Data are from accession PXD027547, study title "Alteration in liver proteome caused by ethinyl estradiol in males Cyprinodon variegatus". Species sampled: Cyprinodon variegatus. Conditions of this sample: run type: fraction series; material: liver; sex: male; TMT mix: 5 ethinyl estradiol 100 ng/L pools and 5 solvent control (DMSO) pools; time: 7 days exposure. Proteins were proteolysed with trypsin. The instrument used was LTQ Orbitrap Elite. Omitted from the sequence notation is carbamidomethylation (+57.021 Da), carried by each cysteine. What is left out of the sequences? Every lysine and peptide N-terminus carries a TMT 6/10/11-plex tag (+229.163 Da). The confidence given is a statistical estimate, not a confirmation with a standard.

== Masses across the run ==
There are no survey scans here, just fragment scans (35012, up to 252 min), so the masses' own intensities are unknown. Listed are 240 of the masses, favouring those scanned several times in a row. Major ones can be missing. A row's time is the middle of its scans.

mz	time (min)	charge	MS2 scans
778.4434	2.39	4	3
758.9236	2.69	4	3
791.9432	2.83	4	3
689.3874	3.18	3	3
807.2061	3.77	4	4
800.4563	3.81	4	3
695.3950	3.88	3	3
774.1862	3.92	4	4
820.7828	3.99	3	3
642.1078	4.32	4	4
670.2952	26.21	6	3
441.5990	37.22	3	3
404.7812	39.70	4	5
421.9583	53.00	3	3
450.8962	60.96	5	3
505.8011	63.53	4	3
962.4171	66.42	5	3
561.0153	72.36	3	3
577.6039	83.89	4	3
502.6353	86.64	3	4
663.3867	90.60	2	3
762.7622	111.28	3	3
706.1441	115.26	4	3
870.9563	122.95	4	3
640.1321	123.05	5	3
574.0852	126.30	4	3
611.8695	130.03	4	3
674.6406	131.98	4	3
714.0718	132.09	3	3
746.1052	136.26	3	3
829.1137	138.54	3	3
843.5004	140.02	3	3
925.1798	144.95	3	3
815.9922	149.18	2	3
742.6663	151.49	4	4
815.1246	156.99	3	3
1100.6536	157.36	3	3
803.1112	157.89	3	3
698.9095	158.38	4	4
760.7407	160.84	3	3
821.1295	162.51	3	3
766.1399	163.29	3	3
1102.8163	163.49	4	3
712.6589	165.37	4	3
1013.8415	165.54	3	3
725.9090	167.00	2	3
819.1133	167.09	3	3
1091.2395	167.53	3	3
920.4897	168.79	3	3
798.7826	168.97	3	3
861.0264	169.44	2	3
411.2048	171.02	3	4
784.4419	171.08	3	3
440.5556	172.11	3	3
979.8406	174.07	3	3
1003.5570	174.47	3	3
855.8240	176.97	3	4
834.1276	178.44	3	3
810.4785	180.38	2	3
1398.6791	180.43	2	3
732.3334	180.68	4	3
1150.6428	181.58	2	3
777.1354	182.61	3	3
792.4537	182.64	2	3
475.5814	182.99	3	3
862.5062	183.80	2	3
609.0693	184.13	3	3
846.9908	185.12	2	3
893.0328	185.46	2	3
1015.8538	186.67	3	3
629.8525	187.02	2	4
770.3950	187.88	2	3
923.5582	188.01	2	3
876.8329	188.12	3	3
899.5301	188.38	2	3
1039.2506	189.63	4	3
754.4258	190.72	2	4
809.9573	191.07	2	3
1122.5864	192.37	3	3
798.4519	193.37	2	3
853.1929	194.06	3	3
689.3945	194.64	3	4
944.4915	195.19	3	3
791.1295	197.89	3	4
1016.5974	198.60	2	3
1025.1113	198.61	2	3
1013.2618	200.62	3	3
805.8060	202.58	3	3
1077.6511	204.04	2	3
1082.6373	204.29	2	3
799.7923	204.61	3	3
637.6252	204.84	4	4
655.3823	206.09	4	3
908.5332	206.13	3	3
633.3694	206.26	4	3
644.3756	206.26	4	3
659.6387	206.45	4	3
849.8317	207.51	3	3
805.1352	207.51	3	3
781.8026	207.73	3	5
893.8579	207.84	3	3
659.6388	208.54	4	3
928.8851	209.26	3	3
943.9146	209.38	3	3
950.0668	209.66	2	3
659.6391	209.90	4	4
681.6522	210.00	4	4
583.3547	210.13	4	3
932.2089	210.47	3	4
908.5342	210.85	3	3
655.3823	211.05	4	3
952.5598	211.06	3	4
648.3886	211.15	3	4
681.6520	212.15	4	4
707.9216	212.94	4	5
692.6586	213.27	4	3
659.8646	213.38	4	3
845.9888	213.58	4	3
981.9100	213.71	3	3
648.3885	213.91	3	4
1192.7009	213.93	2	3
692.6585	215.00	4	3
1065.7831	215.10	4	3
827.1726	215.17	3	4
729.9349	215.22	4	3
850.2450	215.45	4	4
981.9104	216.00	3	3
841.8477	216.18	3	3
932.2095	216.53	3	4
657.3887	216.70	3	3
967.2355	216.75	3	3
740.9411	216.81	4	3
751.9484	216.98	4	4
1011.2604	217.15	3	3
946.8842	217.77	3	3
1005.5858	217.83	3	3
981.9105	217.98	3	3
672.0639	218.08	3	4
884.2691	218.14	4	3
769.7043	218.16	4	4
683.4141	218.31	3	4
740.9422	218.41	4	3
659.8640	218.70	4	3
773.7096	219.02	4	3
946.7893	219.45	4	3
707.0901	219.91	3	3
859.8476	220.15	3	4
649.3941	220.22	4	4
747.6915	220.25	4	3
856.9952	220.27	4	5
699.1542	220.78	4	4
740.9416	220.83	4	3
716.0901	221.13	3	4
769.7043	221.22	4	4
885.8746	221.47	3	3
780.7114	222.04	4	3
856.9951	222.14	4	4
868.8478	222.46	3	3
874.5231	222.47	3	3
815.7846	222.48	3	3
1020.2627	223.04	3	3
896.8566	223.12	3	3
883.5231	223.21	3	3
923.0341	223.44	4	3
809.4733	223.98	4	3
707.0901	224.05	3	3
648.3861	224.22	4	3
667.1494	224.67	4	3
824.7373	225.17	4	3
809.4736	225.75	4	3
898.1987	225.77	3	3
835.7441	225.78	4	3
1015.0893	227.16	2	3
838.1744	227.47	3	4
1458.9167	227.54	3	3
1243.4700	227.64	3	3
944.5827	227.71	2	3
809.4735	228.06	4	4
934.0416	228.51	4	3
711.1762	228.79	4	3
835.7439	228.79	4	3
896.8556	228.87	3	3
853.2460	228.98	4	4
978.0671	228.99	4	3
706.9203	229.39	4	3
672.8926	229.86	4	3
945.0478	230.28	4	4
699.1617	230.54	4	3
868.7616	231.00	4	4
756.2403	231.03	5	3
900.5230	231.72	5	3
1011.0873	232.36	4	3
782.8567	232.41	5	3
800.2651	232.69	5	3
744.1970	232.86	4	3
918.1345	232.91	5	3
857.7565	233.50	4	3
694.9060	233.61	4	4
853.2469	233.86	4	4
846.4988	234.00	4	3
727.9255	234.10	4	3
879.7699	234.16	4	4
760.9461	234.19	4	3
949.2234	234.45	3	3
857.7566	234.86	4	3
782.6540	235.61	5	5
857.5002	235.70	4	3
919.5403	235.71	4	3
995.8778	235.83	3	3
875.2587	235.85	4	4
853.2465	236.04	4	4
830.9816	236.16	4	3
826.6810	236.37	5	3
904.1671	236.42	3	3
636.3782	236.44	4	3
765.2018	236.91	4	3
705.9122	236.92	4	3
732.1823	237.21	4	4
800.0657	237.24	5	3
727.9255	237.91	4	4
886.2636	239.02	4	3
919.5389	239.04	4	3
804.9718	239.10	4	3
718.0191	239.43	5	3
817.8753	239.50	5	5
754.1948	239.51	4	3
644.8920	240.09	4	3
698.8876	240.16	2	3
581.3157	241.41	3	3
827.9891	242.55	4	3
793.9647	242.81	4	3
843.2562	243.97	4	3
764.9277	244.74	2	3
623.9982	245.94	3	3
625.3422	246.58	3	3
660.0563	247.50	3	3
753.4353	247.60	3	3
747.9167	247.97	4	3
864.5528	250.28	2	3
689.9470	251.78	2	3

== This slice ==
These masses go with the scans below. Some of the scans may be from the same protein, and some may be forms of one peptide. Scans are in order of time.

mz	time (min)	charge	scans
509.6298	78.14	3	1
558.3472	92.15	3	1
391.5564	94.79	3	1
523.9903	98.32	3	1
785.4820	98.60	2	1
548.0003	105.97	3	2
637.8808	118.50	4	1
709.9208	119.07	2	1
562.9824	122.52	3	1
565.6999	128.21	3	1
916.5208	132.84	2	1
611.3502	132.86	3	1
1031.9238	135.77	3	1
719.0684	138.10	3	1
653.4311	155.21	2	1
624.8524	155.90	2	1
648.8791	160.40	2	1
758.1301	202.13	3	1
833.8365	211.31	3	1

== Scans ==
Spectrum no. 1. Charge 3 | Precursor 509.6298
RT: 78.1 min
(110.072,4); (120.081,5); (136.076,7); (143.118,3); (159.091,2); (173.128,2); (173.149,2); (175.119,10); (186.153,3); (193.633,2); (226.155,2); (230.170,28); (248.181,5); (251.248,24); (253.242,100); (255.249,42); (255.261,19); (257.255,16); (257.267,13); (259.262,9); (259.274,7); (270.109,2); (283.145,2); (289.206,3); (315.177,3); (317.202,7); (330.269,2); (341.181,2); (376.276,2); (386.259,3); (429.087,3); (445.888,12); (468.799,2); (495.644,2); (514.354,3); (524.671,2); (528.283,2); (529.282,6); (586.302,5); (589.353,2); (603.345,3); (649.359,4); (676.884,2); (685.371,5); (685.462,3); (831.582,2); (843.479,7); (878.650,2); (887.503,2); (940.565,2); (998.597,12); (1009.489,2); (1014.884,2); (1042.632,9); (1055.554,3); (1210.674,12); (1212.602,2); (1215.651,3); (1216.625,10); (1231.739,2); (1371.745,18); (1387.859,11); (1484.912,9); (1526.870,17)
Peptide candidates:
1. SPDGVKYFR (high)
Identified fragments: immonium F 120.081; immonium Y 136.076; y1 175.119; intact tag 230.170; a1 289.206; b1 317.202; a2 386.259; b3 529.282; b4 586.302; b7 2+ 603.345; b8 2+ 676.884; b5 685.371; y6 998.597; b6 1042.632; y8 1210.674; parent 1526.870

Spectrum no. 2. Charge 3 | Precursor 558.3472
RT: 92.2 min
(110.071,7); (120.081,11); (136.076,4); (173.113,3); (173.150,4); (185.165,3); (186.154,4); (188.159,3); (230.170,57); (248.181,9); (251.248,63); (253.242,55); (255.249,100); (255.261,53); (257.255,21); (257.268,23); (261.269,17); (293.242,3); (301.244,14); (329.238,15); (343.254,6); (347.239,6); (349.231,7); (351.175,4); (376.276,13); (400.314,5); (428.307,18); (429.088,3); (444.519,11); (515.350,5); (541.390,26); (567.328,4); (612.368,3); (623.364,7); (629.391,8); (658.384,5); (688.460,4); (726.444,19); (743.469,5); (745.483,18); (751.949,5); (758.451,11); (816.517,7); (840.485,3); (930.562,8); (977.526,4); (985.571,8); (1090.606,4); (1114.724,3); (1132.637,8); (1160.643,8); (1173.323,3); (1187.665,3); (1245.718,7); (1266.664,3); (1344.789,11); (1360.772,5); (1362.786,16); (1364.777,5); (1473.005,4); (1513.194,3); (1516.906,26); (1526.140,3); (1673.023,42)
Peptide candidates:
1. VVLFGANPNRK (high)
Identified fragments: immonium F 120.081; intact tag 230.170; a1 301.244; b1 329.238; y1 376.276; a2 400.314; b2 428.307; y2-NH3 515.350; b3 541.390; y9 2+ 623.364; y3-NH3 629.391; b4 688.460; y4-NH3 726.444; y4 743.469; b5 745.483; b6 816.517; y5-NH3 840.485; b7 930.562; y7 985.571; y8 1132.637; y9 1245.718; y10 1344.789; parent 1673.023

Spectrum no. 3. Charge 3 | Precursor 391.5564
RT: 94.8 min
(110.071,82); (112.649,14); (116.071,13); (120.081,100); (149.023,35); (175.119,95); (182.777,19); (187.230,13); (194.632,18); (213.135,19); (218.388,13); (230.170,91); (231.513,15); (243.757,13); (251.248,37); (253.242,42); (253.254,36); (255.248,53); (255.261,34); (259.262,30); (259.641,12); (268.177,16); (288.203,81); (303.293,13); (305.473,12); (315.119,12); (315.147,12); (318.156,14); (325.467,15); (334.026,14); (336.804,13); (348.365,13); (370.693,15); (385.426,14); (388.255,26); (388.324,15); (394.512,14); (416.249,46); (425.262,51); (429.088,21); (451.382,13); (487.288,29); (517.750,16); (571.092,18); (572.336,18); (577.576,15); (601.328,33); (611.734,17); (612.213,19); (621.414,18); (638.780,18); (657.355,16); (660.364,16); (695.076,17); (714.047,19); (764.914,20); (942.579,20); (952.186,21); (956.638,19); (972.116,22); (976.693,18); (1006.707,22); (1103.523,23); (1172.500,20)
Peptide candidates:
1. WANFHLR (medium)
Identified fragments: immonium H 110.071; immonium F 120.081; y1 175.119; y3 2+ 213.135; intact tag 230.170; y2 288.203; y6-NH3 2+ 370.693; a1 388.255; b1 416.249; y3 425.262; b2 487.288; y4 572.336; b3 601.328

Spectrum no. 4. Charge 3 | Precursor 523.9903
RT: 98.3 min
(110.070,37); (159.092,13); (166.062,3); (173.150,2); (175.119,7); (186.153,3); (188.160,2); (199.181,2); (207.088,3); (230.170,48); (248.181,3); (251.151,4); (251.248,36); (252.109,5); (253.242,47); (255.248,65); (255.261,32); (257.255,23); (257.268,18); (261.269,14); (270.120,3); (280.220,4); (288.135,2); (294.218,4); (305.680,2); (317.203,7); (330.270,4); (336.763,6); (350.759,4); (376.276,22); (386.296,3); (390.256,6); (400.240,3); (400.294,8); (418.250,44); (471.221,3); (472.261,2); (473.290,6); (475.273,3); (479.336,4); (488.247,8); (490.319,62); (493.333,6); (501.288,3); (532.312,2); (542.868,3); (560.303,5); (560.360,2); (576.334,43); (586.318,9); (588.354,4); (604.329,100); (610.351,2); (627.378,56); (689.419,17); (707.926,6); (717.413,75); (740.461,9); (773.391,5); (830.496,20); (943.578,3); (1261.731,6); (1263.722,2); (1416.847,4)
Peptide candidates:
1. STWIIIHNK (high)
Identified fragments: immonium H 110.070; immonium W 159.092; intact tag 230.170; internal IH 251.151; internal HN 252.109; internal TW 288.135; y3-NH3 2+ 305.680; b1 317.203; y1 376.276; a2 390.256; b2-H2O 400.240; b2 418.250; y2-NH3 473.290; y2 490.319; a3 576.334; b3-H2O 586.318; b3 604.329; y3-NH3 610.351; y3 627.378; a4 689.419; b4 717.413; y4 740.461; b5 830.496; b6 943.578

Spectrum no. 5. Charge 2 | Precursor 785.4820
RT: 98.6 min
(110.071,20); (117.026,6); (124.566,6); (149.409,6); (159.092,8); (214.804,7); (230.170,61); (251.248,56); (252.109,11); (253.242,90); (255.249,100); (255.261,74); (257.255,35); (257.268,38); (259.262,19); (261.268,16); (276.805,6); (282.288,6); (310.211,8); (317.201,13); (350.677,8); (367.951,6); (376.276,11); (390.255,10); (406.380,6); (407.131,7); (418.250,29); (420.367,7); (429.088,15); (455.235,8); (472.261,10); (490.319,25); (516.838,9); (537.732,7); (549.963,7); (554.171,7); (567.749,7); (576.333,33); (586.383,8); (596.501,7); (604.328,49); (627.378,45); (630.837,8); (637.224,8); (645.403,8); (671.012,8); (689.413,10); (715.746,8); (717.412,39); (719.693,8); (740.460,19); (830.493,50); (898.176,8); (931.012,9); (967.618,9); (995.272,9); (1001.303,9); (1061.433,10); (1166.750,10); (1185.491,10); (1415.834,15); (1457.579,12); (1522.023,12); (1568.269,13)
Same neutral mass as scan 4, at another charge and at about the same time. The peaks in common include that scan's b2, b3, b4, b5, y1, y2, y3 and y4.
Peptide candidates:
1. STWIIIHNK (high)
Identified fragments: immonium H 110.071; immonium W 159.092; intact tag 230.170; b1 317.201; y1 376.276; a2 390.255; b2 418.250; y2 490.319; a3 576.333; b3 604.328; y3 627.378; a4 689.413; b4 717.412; y4 740.460; b5 830.493

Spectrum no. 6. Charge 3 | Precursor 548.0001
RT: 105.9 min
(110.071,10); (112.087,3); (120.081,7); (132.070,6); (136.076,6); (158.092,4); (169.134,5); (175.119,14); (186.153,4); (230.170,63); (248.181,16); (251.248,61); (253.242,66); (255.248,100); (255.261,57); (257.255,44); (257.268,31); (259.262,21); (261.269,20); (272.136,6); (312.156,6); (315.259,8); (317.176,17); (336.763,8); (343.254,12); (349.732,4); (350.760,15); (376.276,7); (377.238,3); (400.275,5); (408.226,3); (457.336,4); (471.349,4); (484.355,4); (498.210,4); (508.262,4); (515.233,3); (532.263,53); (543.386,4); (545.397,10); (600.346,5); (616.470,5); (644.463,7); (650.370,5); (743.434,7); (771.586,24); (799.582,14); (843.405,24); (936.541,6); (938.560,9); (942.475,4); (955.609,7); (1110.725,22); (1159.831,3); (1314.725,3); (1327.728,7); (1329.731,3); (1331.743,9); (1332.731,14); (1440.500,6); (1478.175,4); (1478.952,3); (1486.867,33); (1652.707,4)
Peptide candidates:
1. IKVPVDWGNR (high)
Identified fragments: immonium R-NH3 112.087; y1-NH3 158.092; y1 175.119; intact tag 230.170; y2-NH3 272.136; internal PVD 312.156; a1 315.259; b1 343.254; b2 2+ 350.760; y4-NH3 515.233; y4 532.263; y9 2+ 650.370; a3 771.586; b3 799.582; y7 843.405; y8 942.475; b6 1110.725

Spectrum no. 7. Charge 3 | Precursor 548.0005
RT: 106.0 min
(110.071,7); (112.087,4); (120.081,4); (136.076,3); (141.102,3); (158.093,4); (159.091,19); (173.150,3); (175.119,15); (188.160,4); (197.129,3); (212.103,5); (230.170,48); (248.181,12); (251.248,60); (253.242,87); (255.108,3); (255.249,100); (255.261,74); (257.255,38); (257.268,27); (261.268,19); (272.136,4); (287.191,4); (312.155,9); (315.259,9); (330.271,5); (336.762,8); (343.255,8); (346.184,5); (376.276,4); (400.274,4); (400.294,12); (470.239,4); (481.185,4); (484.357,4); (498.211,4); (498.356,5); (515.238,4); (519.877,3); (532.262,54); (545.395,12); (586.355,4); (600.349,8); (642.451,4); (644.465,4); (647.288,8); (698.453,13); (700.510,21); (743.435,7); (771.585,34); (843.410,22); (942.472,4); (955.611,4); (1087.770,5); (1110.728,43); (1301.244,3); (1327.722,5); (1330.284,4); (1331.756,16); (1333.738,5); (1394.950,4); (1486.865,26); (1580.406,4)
The same precursor as scan 6 and at about the same time. Recurring here: that scan's b1, b6, y1, y4, y7 and y8.
Peptide candidates:
1. IKVPVDWGNR (high)
Identified fragments: immonium R-NH3 112.087; y1-NH3 158.093; immonium W 159.091; y1 175.119; intact tag 230.170; y2-NH3 272.136; internal PVD 312.155; a1 315.259; b1 343.255; y3 346.184; b3 2+ 400.294; b5 2+ 498.356; y4-NH3 515.238; y4 532.262; y5 647.288; b2 700.510; a3 771.585; y7 843.410; y8 942.472; b6 1110.728

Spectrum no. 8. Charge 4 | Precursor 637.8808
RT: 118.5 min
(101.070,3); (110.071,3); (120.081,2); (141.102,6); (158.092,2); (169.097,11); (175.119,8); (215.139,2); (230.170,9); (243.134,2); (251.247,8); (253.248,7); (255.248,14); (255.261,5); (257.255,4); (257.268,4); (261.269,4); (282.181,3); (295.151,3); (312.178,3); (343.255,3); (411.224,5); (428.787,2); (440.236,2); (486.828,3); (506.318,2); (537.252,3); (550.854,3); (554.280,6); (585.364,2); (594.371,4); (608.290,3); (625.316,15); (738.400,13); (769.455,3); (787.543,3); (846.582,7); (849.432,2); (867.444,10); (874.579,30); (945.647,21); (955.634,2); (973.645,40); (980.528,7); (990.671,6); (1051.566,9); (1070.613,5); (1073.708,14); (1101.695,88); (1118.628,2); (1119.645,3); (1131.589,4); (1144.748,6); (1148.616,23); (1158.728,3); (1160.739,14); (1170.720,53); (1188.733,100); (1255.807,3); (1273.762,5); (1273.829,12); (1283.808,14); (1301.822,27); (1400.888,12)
Peptide candidates:
1. KISSVQSIVPALEIANQHR (high)
Identified fragments: immonium Q 101.070; immonium H 110.071; internal PA-CO 141.102; y1-NH3 158.092; internal PA 169.097; y1 175.119; internal LE-CO 215.139; intact tag 230.170; internal LE 243.134; internal PAL 282.181; y2-NH3 295.151; y2 312.178; internal PALE 411.224; b4-H2O 2+ 428.787; y3 440.236; y4-NH3 537.252; y4 554.280; y5-NH3 608.290; y5 625.316; y6 738.400; b3 787.543; a4 846.582; y7-H2O 849.432; y7 867.444; b4 874.579; a5 945.647; b5-H2O 955.634; b5 973.645; y8 980.528; y9 1051.566; a6 1073.708; b6 1101.695; y10-NH3 1131.589; y10 1148.616; a7 1160.739; b7-H2O 1170.720; b7 1188.733; a8 1273.829; b8-H2O 1283.808; b8 1301.822; b9 1400.888

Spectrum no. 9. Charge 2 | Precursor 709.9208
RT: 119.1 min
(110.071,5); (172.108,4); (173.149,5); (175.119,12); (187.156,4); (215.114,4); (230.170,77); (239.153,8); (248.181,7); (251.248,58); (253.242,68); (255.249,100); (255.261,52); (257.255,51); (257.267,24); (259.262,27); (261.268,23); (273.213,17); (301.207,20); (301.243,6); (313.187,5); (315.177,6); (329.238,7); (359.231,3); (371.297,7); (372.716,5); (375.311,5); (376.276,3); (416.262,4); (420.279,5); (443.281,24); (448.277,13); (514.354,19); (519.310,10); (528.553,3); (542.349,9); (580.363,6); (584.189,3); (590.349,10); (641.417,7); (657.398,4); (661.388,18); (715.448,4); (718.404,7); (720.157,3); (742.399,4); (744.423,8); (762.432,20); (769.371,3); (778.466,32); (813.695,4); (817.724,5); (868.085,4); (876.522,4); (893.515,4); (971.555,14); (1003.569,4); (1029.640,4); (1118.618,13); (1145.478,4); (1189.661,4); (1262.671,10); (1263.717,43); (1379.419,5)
Peptide candidates:
1. AFAAATIQAIGR (high)
Identified fragments: y1 175.119; y2-NH3 215.114; intact tag 230.170; a1 273.213; b1 301.207; y4 416.262; a2 420.279; b2 448.277; b3 519.310; b4 590.349; y6 657.398; b5 661.388; b6-H2O 744.423; b6 762.432; y10 971.555; b8 1003.569; y11 1118.618

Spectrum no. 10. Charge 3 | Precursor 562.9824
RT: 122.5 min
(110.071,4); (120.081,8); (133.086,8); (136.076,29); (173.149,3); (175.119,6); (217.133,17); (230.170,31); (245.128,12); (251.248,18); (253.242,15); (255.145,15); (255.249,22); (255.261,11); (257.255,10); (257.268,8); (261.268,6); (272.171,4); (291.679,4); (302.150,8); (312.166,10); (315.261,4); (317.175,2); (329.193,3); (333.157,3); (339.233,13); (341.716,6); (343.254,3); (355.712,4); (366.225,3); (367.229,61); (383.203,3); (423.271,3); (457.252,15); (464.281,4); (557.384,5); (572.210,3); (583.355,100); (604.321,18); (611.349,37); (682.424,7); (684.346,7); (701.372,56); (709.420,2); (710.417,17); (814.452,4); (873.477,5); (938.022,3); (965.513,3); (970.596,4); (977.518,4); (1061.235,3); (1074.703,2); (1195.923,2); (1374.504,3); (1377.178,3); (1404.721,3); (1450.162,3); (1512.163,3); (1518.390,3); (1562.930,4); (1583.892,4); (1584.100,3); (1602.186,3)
Peptide candidates:
1. HPFVYLPFGAGPR (high)
Identified fragments: immonium H 110.071; immonium F 120.081; immonium Y 136.076; y1 175.119; internal PF-CO 217.133; intact tag 230.170; internal PF 245.128; y2-NH3 255.145; y2 272.171; internal PFG 302.150; y3-NH3 312.166; y3 329.193; internal FGAG 333.157; a1 339.233; b4 2+ 355.712; b1 367.229; y4-NH3 383.203; y5 457.252; b2 464.281; a3 583.355; y6 604.321; b3 611.349; a4 682.424; y7-NH3 684.346; y7 701.372; b4 710.417; y8 814.452; b5 873.477; y9 977.518

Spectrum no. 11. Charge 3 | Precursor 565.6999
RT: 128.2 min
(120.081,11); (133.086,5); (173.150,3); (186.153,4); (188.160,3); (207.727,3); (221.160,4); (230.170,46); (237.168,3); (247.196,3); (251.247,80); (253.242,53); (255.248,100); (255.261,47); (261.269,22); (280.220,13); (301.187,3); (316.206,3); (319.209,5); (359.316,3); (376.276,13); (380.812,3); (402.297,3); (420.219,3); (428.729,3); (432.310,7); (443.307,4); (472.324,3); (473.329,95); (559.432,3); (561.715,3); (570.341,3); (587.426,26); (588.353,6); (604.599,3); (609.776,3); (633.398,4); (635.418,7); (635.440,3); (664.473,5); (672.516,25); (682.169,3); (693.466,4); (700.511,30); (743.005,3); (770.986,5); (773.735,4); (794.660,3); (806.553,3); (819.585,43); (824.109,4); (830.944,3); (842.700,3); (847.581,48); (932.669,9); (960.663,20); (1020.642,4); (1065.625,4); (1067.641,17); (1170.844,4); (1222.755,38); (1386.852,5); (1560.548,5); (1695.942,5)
Peptide candidates:
1. KLFLFDPK (high)
Identified fragments: immonium F 120.081; intact tag 230.170; y2 2+ 237.168; y1 376.276; b4-NH3 2+ 472.324; y2 473.329; a1 559.432; y3-H2O 570.341; b1 587.426; y3 588.353; a2 672.516; b2 700.511; a3 819.585; b3 847.581; a4 932.669; b4 960.663; b6 1222.755

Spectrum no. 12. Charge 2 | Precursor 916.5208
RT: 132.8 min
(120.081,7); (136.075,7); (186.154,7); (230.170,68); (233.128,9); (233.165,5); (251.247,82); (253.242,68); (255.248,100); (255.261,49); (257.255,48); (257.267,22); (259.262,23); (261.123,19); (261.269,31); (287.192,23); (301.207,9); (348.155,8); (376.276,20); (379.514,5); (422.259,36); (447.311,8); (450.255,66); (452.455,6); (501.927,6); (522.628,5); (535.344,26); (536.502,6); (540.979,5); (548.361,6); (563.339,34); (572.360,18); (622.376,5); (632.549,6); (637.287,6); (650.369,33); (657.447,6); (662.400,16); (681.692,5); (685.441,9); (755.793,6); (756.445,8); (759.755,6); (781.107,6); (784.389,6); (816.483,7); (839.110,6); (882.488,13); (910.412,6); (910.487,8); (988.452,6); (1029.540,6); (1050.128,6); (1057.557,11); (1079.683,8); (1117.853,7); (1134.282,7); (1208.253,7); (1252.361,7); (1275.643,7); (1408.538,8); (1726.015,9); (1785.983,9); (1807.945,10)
Peptide candidates:
1. GYISPYFINTAK (high)
Identified fragments: immonium F 120.081; immonium Y 136.075; intact tag 230.170; b1 287.192; internal SPY 348.155; y1 376.276; a2 422.259; y2 447.311; b2 450.255; a3 535.344; y3 548.361; b3 563.339; a4 622.376; b4 650.369; y4 662.400; a6 882.488; b6 910.487; b7 1057.557

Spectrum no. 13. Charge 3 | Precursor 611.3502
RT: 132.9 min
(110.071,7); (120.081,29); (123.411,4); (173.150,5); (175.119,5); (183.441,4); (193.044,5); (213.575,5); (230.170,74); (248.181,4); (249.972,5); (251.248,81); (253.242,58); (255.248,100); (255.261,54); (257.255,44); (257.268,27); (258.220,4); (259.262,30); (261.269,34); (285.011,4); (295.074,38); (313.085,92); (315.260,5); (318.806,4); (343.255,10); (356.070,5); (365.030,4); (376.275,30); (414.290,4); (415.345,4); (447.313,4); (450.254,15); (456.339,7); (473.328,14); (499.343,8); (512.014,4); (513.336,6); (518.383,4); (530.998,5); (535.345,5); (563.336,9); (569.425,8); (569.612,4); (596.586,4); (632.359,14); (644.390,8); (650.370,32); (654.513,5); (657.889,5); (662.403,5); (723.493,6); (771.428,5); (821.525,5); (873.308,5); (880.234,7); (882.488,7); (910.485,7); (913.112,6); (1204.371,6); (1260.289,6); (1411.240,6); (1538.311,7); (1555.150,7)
Same neutral mass as scan 12, in a different charge state and at about the same time. Shared peaks include that scan's b2, b3, b4, b6, y1, y2 and y4.
Peptide candidates:
1. GYISPYFINTAK (high)
Identified fragments: immonium F 120.081; intact tag 230.170; y1 376.275; y2 447.313; b2 450.254; a3 535.345; b3 563.336; b4-H2O 632.359; y4-H2O 644.390; b4 650.370; y4 662.403; a6 882.488; b6 910.485

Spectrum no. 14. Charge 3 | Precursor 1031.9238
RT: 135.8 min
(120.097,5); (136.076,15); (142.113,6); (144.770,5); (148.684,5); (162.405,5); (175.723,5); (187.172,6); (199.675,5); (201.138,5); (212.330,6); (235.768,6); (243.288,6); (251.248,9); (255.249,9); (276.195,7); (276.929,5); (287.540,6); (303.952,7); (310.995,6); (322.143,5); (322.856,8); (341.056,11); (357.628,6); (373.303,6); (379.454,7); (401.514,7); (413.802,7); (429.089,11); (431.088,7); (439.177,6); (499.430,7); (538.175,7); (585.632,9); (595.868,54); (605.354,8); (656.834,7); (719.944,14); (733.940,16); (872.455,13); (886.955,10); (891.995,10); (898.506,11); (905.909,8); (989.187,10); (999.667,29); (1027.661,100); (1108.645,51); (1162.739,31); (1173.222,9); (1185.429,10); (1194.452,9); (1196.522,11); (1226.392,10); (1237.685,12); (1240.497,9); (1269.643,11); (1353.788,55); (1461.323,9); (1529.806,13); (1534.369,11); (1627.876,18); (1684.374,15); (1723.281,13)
Peptide candidates:
1. KLAQQYYLVYQEPIPTGQLVQR (fairly high)
Identified fragments: immonium Y 136.076; b6 2+ 595.868; b8 2+ 733.940; y8 898.506; a5 999.667; b5 1027.661; y10 1108.645; y11 1237.685; b7 1353.788; y14 1627.876

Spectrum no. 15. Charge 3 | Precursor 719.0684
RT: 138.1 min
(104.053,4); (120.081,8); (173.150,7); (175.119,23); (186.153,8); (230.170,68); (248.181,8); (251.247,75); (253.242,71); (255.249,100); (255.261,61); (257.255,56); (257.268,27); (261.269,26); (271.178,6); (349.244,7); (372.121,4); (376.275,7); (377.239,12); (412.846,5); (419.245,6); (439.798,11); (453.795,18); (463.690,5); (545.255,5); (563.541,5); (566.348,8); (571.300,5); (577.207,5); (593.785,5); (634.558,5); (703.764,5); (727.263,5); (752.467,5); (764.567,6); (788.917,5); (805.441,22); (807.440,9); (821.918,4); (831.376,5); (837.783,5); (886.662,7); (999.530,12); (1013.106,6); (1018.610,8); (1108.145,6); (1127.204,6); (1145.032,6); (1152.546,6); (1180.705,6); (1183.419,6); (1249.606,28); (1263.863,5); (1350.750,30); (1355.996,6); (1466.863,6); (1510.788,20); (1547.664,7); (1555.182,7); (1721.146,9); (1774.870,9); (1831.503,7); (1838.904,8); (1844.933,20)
Peptide candidates:
1. FATKPMTDCLLMLR (high)
Identified fragments: immonium M 104.053; immonium F 120.081; y1 175.119; intact tag 230.170; y2-NH3 271.178; a1 349.244; b1 377.239; y3 419.245; b4 2+ 453.795; y6 805.441; y9 1152.546; y10 1249.606; b8 1350.750; b9 1510.788

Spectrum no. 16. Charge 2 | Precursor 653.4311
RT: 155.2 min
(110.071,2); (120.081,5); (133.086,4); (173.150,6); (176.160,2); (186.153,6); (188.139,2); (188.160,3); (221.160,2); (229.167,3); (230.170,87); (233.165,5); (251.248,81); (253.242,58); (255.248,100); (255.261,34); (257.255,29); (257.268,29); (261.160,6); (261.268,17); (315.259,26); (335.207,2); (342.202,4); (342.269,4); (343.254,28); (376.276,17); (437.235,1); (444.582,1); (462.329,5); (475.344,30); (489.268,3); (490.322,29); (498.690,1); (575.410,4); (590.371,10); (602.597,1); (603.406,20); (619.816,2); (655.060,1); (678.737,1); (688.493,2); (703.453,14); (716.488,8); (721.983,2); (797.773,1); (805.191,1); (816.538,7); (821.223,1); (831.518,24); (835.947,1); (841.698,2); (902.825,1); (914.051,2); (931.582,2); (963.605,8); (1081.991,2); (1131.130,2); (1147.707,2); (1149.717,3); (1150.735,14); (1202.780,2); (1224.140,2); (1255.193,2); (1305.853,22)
Peptide candidates:
1. IFLLDVK (fairly high)
Identified fragments: immonium F 120.081; intact tag 230.170; a1 315.259; internal LLD 342.202; b1 343.254; y1 376.276; a2 462.329; y2 475.344; internal FLLD 489.268; b2 490.322; a3 575.410; y3 590.371; b3 603.406; a4 688.493; y4 703.453; b4 716.488; y5 816.538; b5 831.518; y6 963.605; parent 1305.853

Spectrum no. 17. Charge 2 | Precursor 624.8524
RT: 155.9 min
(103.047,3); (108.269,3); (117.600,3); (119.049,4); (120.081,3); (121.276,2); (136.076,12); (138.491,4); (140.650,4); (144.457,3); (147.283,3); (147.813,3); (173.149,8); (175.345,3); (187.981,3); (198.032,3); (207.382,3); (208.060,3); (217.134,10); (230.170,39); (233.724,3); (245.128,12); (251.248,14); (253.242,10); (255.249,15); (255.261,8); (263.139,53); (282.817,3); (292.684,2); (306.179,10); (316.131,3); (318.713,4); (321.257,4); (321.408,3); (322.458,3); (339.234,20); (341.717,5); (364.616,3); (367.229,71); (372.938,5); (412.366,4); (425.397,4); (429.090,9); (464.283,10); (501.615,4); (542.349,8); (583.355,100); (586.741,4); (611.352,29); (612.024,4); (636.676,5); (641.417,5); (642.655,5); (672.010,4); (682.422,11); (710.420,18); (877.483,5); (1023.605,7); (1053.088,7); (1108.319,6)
Against scan 10, the neutral mass is about 438.24 Da lighter. Recurring here: scan 10's b1, b2, b3 and b4. Shifted by that mass: scan 10's y7 to 263.139 (y2 here).
Peptide candidates:
1. HPFVYLPF (fairly high)
Identified fragments: immonium F 120.081; immonium Y 136.076; intact tag 230.170; y2-H2O 245.128; y2 263.139; a1 339.234; b1 367.229; b2 464.283; a3 583.355; b3 611.352; a4 682.422; b4 710.420

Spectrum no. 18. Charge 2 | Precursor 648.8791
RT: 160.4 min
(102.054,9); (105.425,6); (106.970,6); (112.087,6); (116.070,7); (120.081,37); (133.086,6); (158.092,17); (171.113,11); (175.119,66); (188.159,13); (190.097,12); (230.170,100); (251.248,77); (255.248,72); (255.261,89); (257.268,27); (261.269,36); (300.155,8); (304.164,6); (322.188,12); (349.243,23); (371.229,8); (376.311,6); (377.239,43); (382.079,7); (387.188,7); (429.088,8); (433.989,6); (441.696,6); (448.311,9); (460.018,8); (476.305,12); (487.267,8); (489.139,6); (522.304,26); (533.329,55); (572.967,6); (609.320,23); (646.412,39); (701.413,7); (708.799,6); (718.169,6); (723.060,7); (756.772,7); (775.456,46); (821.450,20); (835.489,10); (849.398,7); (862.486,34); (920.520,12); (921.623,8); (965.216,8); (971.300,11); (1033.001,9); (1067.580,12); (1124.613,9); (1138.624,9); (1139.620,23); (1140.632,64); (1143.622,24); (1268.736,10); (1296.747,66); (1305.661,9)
Peptide candidates:
1. FVGLESIFR (high)
Identified fragments: immonium E 102.054; immonium R-NH3 112.087; immonium F 120.081; y1-NH3 158.092; y1 175.119; intact tag 230.170; internal GLE 300.155; y2 322.188; a1 349.243; b1 377.239; internal GLES 387.188; a2 448.311; b2 476.305; y4 522.304; b3 533.329; b4 646.412; b5 775.456; y7 821.450; b6 862.486; y8 920.520; parent 1296.747

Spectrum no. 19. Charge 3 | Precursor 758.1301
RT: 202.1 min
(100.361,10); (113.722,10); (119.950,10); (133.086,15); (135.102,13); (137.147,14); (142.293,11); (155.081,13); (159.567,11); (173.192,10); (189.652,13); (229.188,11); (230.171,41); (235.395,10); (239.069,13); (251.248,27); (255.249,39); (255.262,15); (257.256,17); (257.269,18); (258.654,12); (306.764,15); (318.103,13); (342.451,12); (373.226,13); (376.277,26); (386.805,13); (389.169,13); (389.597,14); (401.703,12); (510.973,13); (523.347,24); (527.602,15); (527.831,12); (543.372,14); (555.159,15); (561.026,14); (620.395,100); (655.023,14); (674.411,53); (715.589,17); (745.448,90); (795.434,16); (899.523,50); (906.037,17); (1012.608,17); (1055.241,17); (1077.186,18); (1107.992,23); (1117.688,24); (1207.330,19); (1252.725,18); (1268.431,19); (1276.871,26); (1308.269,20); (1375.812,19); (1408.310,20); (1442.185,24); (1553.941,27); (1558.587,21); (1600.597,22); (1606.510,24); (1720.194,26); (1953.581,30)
Peptide candidates:
1. VLTMAPGLVSLEIVPFK (high)
Identified fragments: intact tag 230.171; y1 376.277; y2 523.347; b3 543.372; y3 620.395; b4 674.411; b5 745.448; b7 899.523; b8 1012.608

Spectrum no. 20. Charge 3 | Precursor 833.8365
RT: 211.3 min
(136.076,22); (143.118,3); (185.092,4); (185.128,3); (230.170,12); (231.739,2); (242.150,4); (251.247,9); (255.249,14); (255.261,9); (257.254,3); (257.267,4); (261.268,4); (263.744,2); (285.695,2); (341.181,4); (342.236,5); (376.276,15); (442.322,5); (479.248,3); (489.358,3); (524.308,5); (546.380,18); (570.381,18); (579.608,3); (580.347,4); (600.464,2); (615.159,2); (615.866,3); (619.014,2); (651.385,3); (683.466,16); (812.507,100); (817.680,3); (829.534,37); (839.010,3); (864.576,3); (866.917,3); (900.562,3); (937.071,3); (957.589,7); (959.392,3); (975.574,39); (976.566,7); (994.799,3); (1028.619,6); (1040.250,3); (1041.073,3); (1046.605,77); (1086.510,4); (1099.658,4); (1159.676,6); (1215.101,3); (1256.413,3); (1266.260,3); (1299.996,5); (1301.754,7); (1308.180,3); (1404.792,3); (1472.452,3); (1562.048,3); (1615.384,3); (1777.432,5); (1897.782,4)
Peptide candidates:
1. LVQIEYALAAVAAGAPSVGIK (high)
Identified fragments: immonium Y 136.076; internal PS 185.092; internal AL 185.128; intact tag 230.170; internal QI 242.150; internal PSVG 341.181; y1 376.276; b2 442.322; y2 489.358; y3 546.380; b3 570.381; b4 683.466; b5 812.507; y6 829.534; y7 900.562; y8 957.589; b6 975.574; y9 1028.619; b7 1046.605; y10 1099.658; b8 1159.676; b10 1301.754

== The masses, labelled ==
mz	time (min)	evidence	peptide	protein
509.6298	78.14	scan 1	SPDGVKYFR	Cytochrome b5 (A0A3Q2CMW9)
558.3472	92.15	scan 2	VVLFGANPNRK	ATPase H+ transporting V1 subunit E1b (A0A3Q2D2X3)
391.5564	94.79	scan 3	WANFHLR (uncertain)	Plastin-3 (A0A3Q2DEP1), if the peptide is right
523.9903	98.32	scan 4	STWIIIHNK	Cytochrome b5 (A0A3Q2CMW9)
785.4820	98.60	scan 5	STWIIIHNK	Cytochrome b5 (A0A3Q2CMW9)
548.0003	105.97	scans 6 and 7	IKVPVDWGNR	Plastin-3 (A0A3Q2DEP1)
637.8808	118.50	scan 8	KISSVQSIVPALEIANQHR	60 kDa heat shock protein, mitochondrial (A0A3Q2DP15)
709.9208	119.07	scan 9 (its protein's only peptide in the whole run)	AFAAATIQAIGR	AP-3 complex subunit beta (A0A3Q2CYV7) (rests on one peptide)
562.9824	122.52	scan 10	HPFVYLPFGAGPR	Thromboxane-A synthase (A0A3Q2CI12)
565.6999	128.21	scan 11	KLFLFDPK	Paraoxonase (A0A3Q2CMZ6)
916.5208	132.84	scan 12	GYISPYFINTAK	60 kDa heat shock protein, mitochondrial (A0A3Q2DP15)
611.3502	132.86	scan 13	GYISPYFINTAK	60 kDa heat shock protein, mitochondrial (A0A3Q2DP15)
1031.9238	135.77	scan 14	KLAQQYYLVYQEPIPTGQLVQR	Proteasome subunit alpha type (A0A3Q2FG08)
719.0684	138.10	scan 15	FATKPMTDCLLMLR	Thromboxane-A synthase (A0A3Q2CI12)
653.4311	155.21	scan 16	IFLLDVK	Paraoxonase (A0A3Q2CMZ6)
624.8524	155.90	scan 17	HPFVYLPF	Thromboxane-A synthase (A0A3Q2CI12)
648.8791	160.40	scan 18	FVGLESIFR	15-oxoprostaglandin 13-reductase (A0A3Q2GN59)
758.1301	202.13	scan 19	VLTMAPGLVSLEIVPFK	3'-phosphoadenosine 5'-phosphosulfate synthase 1 (A0A3Q2FDV2)
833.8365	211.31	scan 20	LVQIEYALAAVAAGAPSVGIK	Proteasome subunit alpha type (A0A3Q2FG08)

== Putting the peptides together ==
- Scans 1, 4 and 5: 2 peptides of Cytochrome b5 (A0A3Q2CMW9). These scans cover residues 8-16 and 28-36 of its 137 residues.
- Scans 8, 12 and 13: 2 peptides of 60 kDa heat shock protein, mitochondrial (A0A3Q2DP15). These scans cover residues 222-233 and 250-268 of its 575 residues.
- Scans 10, 15 and 17: 3 peptides of Thromboxane-A synthase (A0A3Q2CI12). These scans cover residues 119-132 and 479-491 of its 560 residues.
- Scans 11 and 16: 2 peptides of Paraoxonase (A0A3Q2CMZ6). These scans cover residues 84-90 and 289-296 of its 355 residues.
- Scans 14 and 20: 2 peptides of Proteasome subunit alpha type (A0A3Q2FG08). These scans cover residues 19-39 and 92-113 of its 234 residues.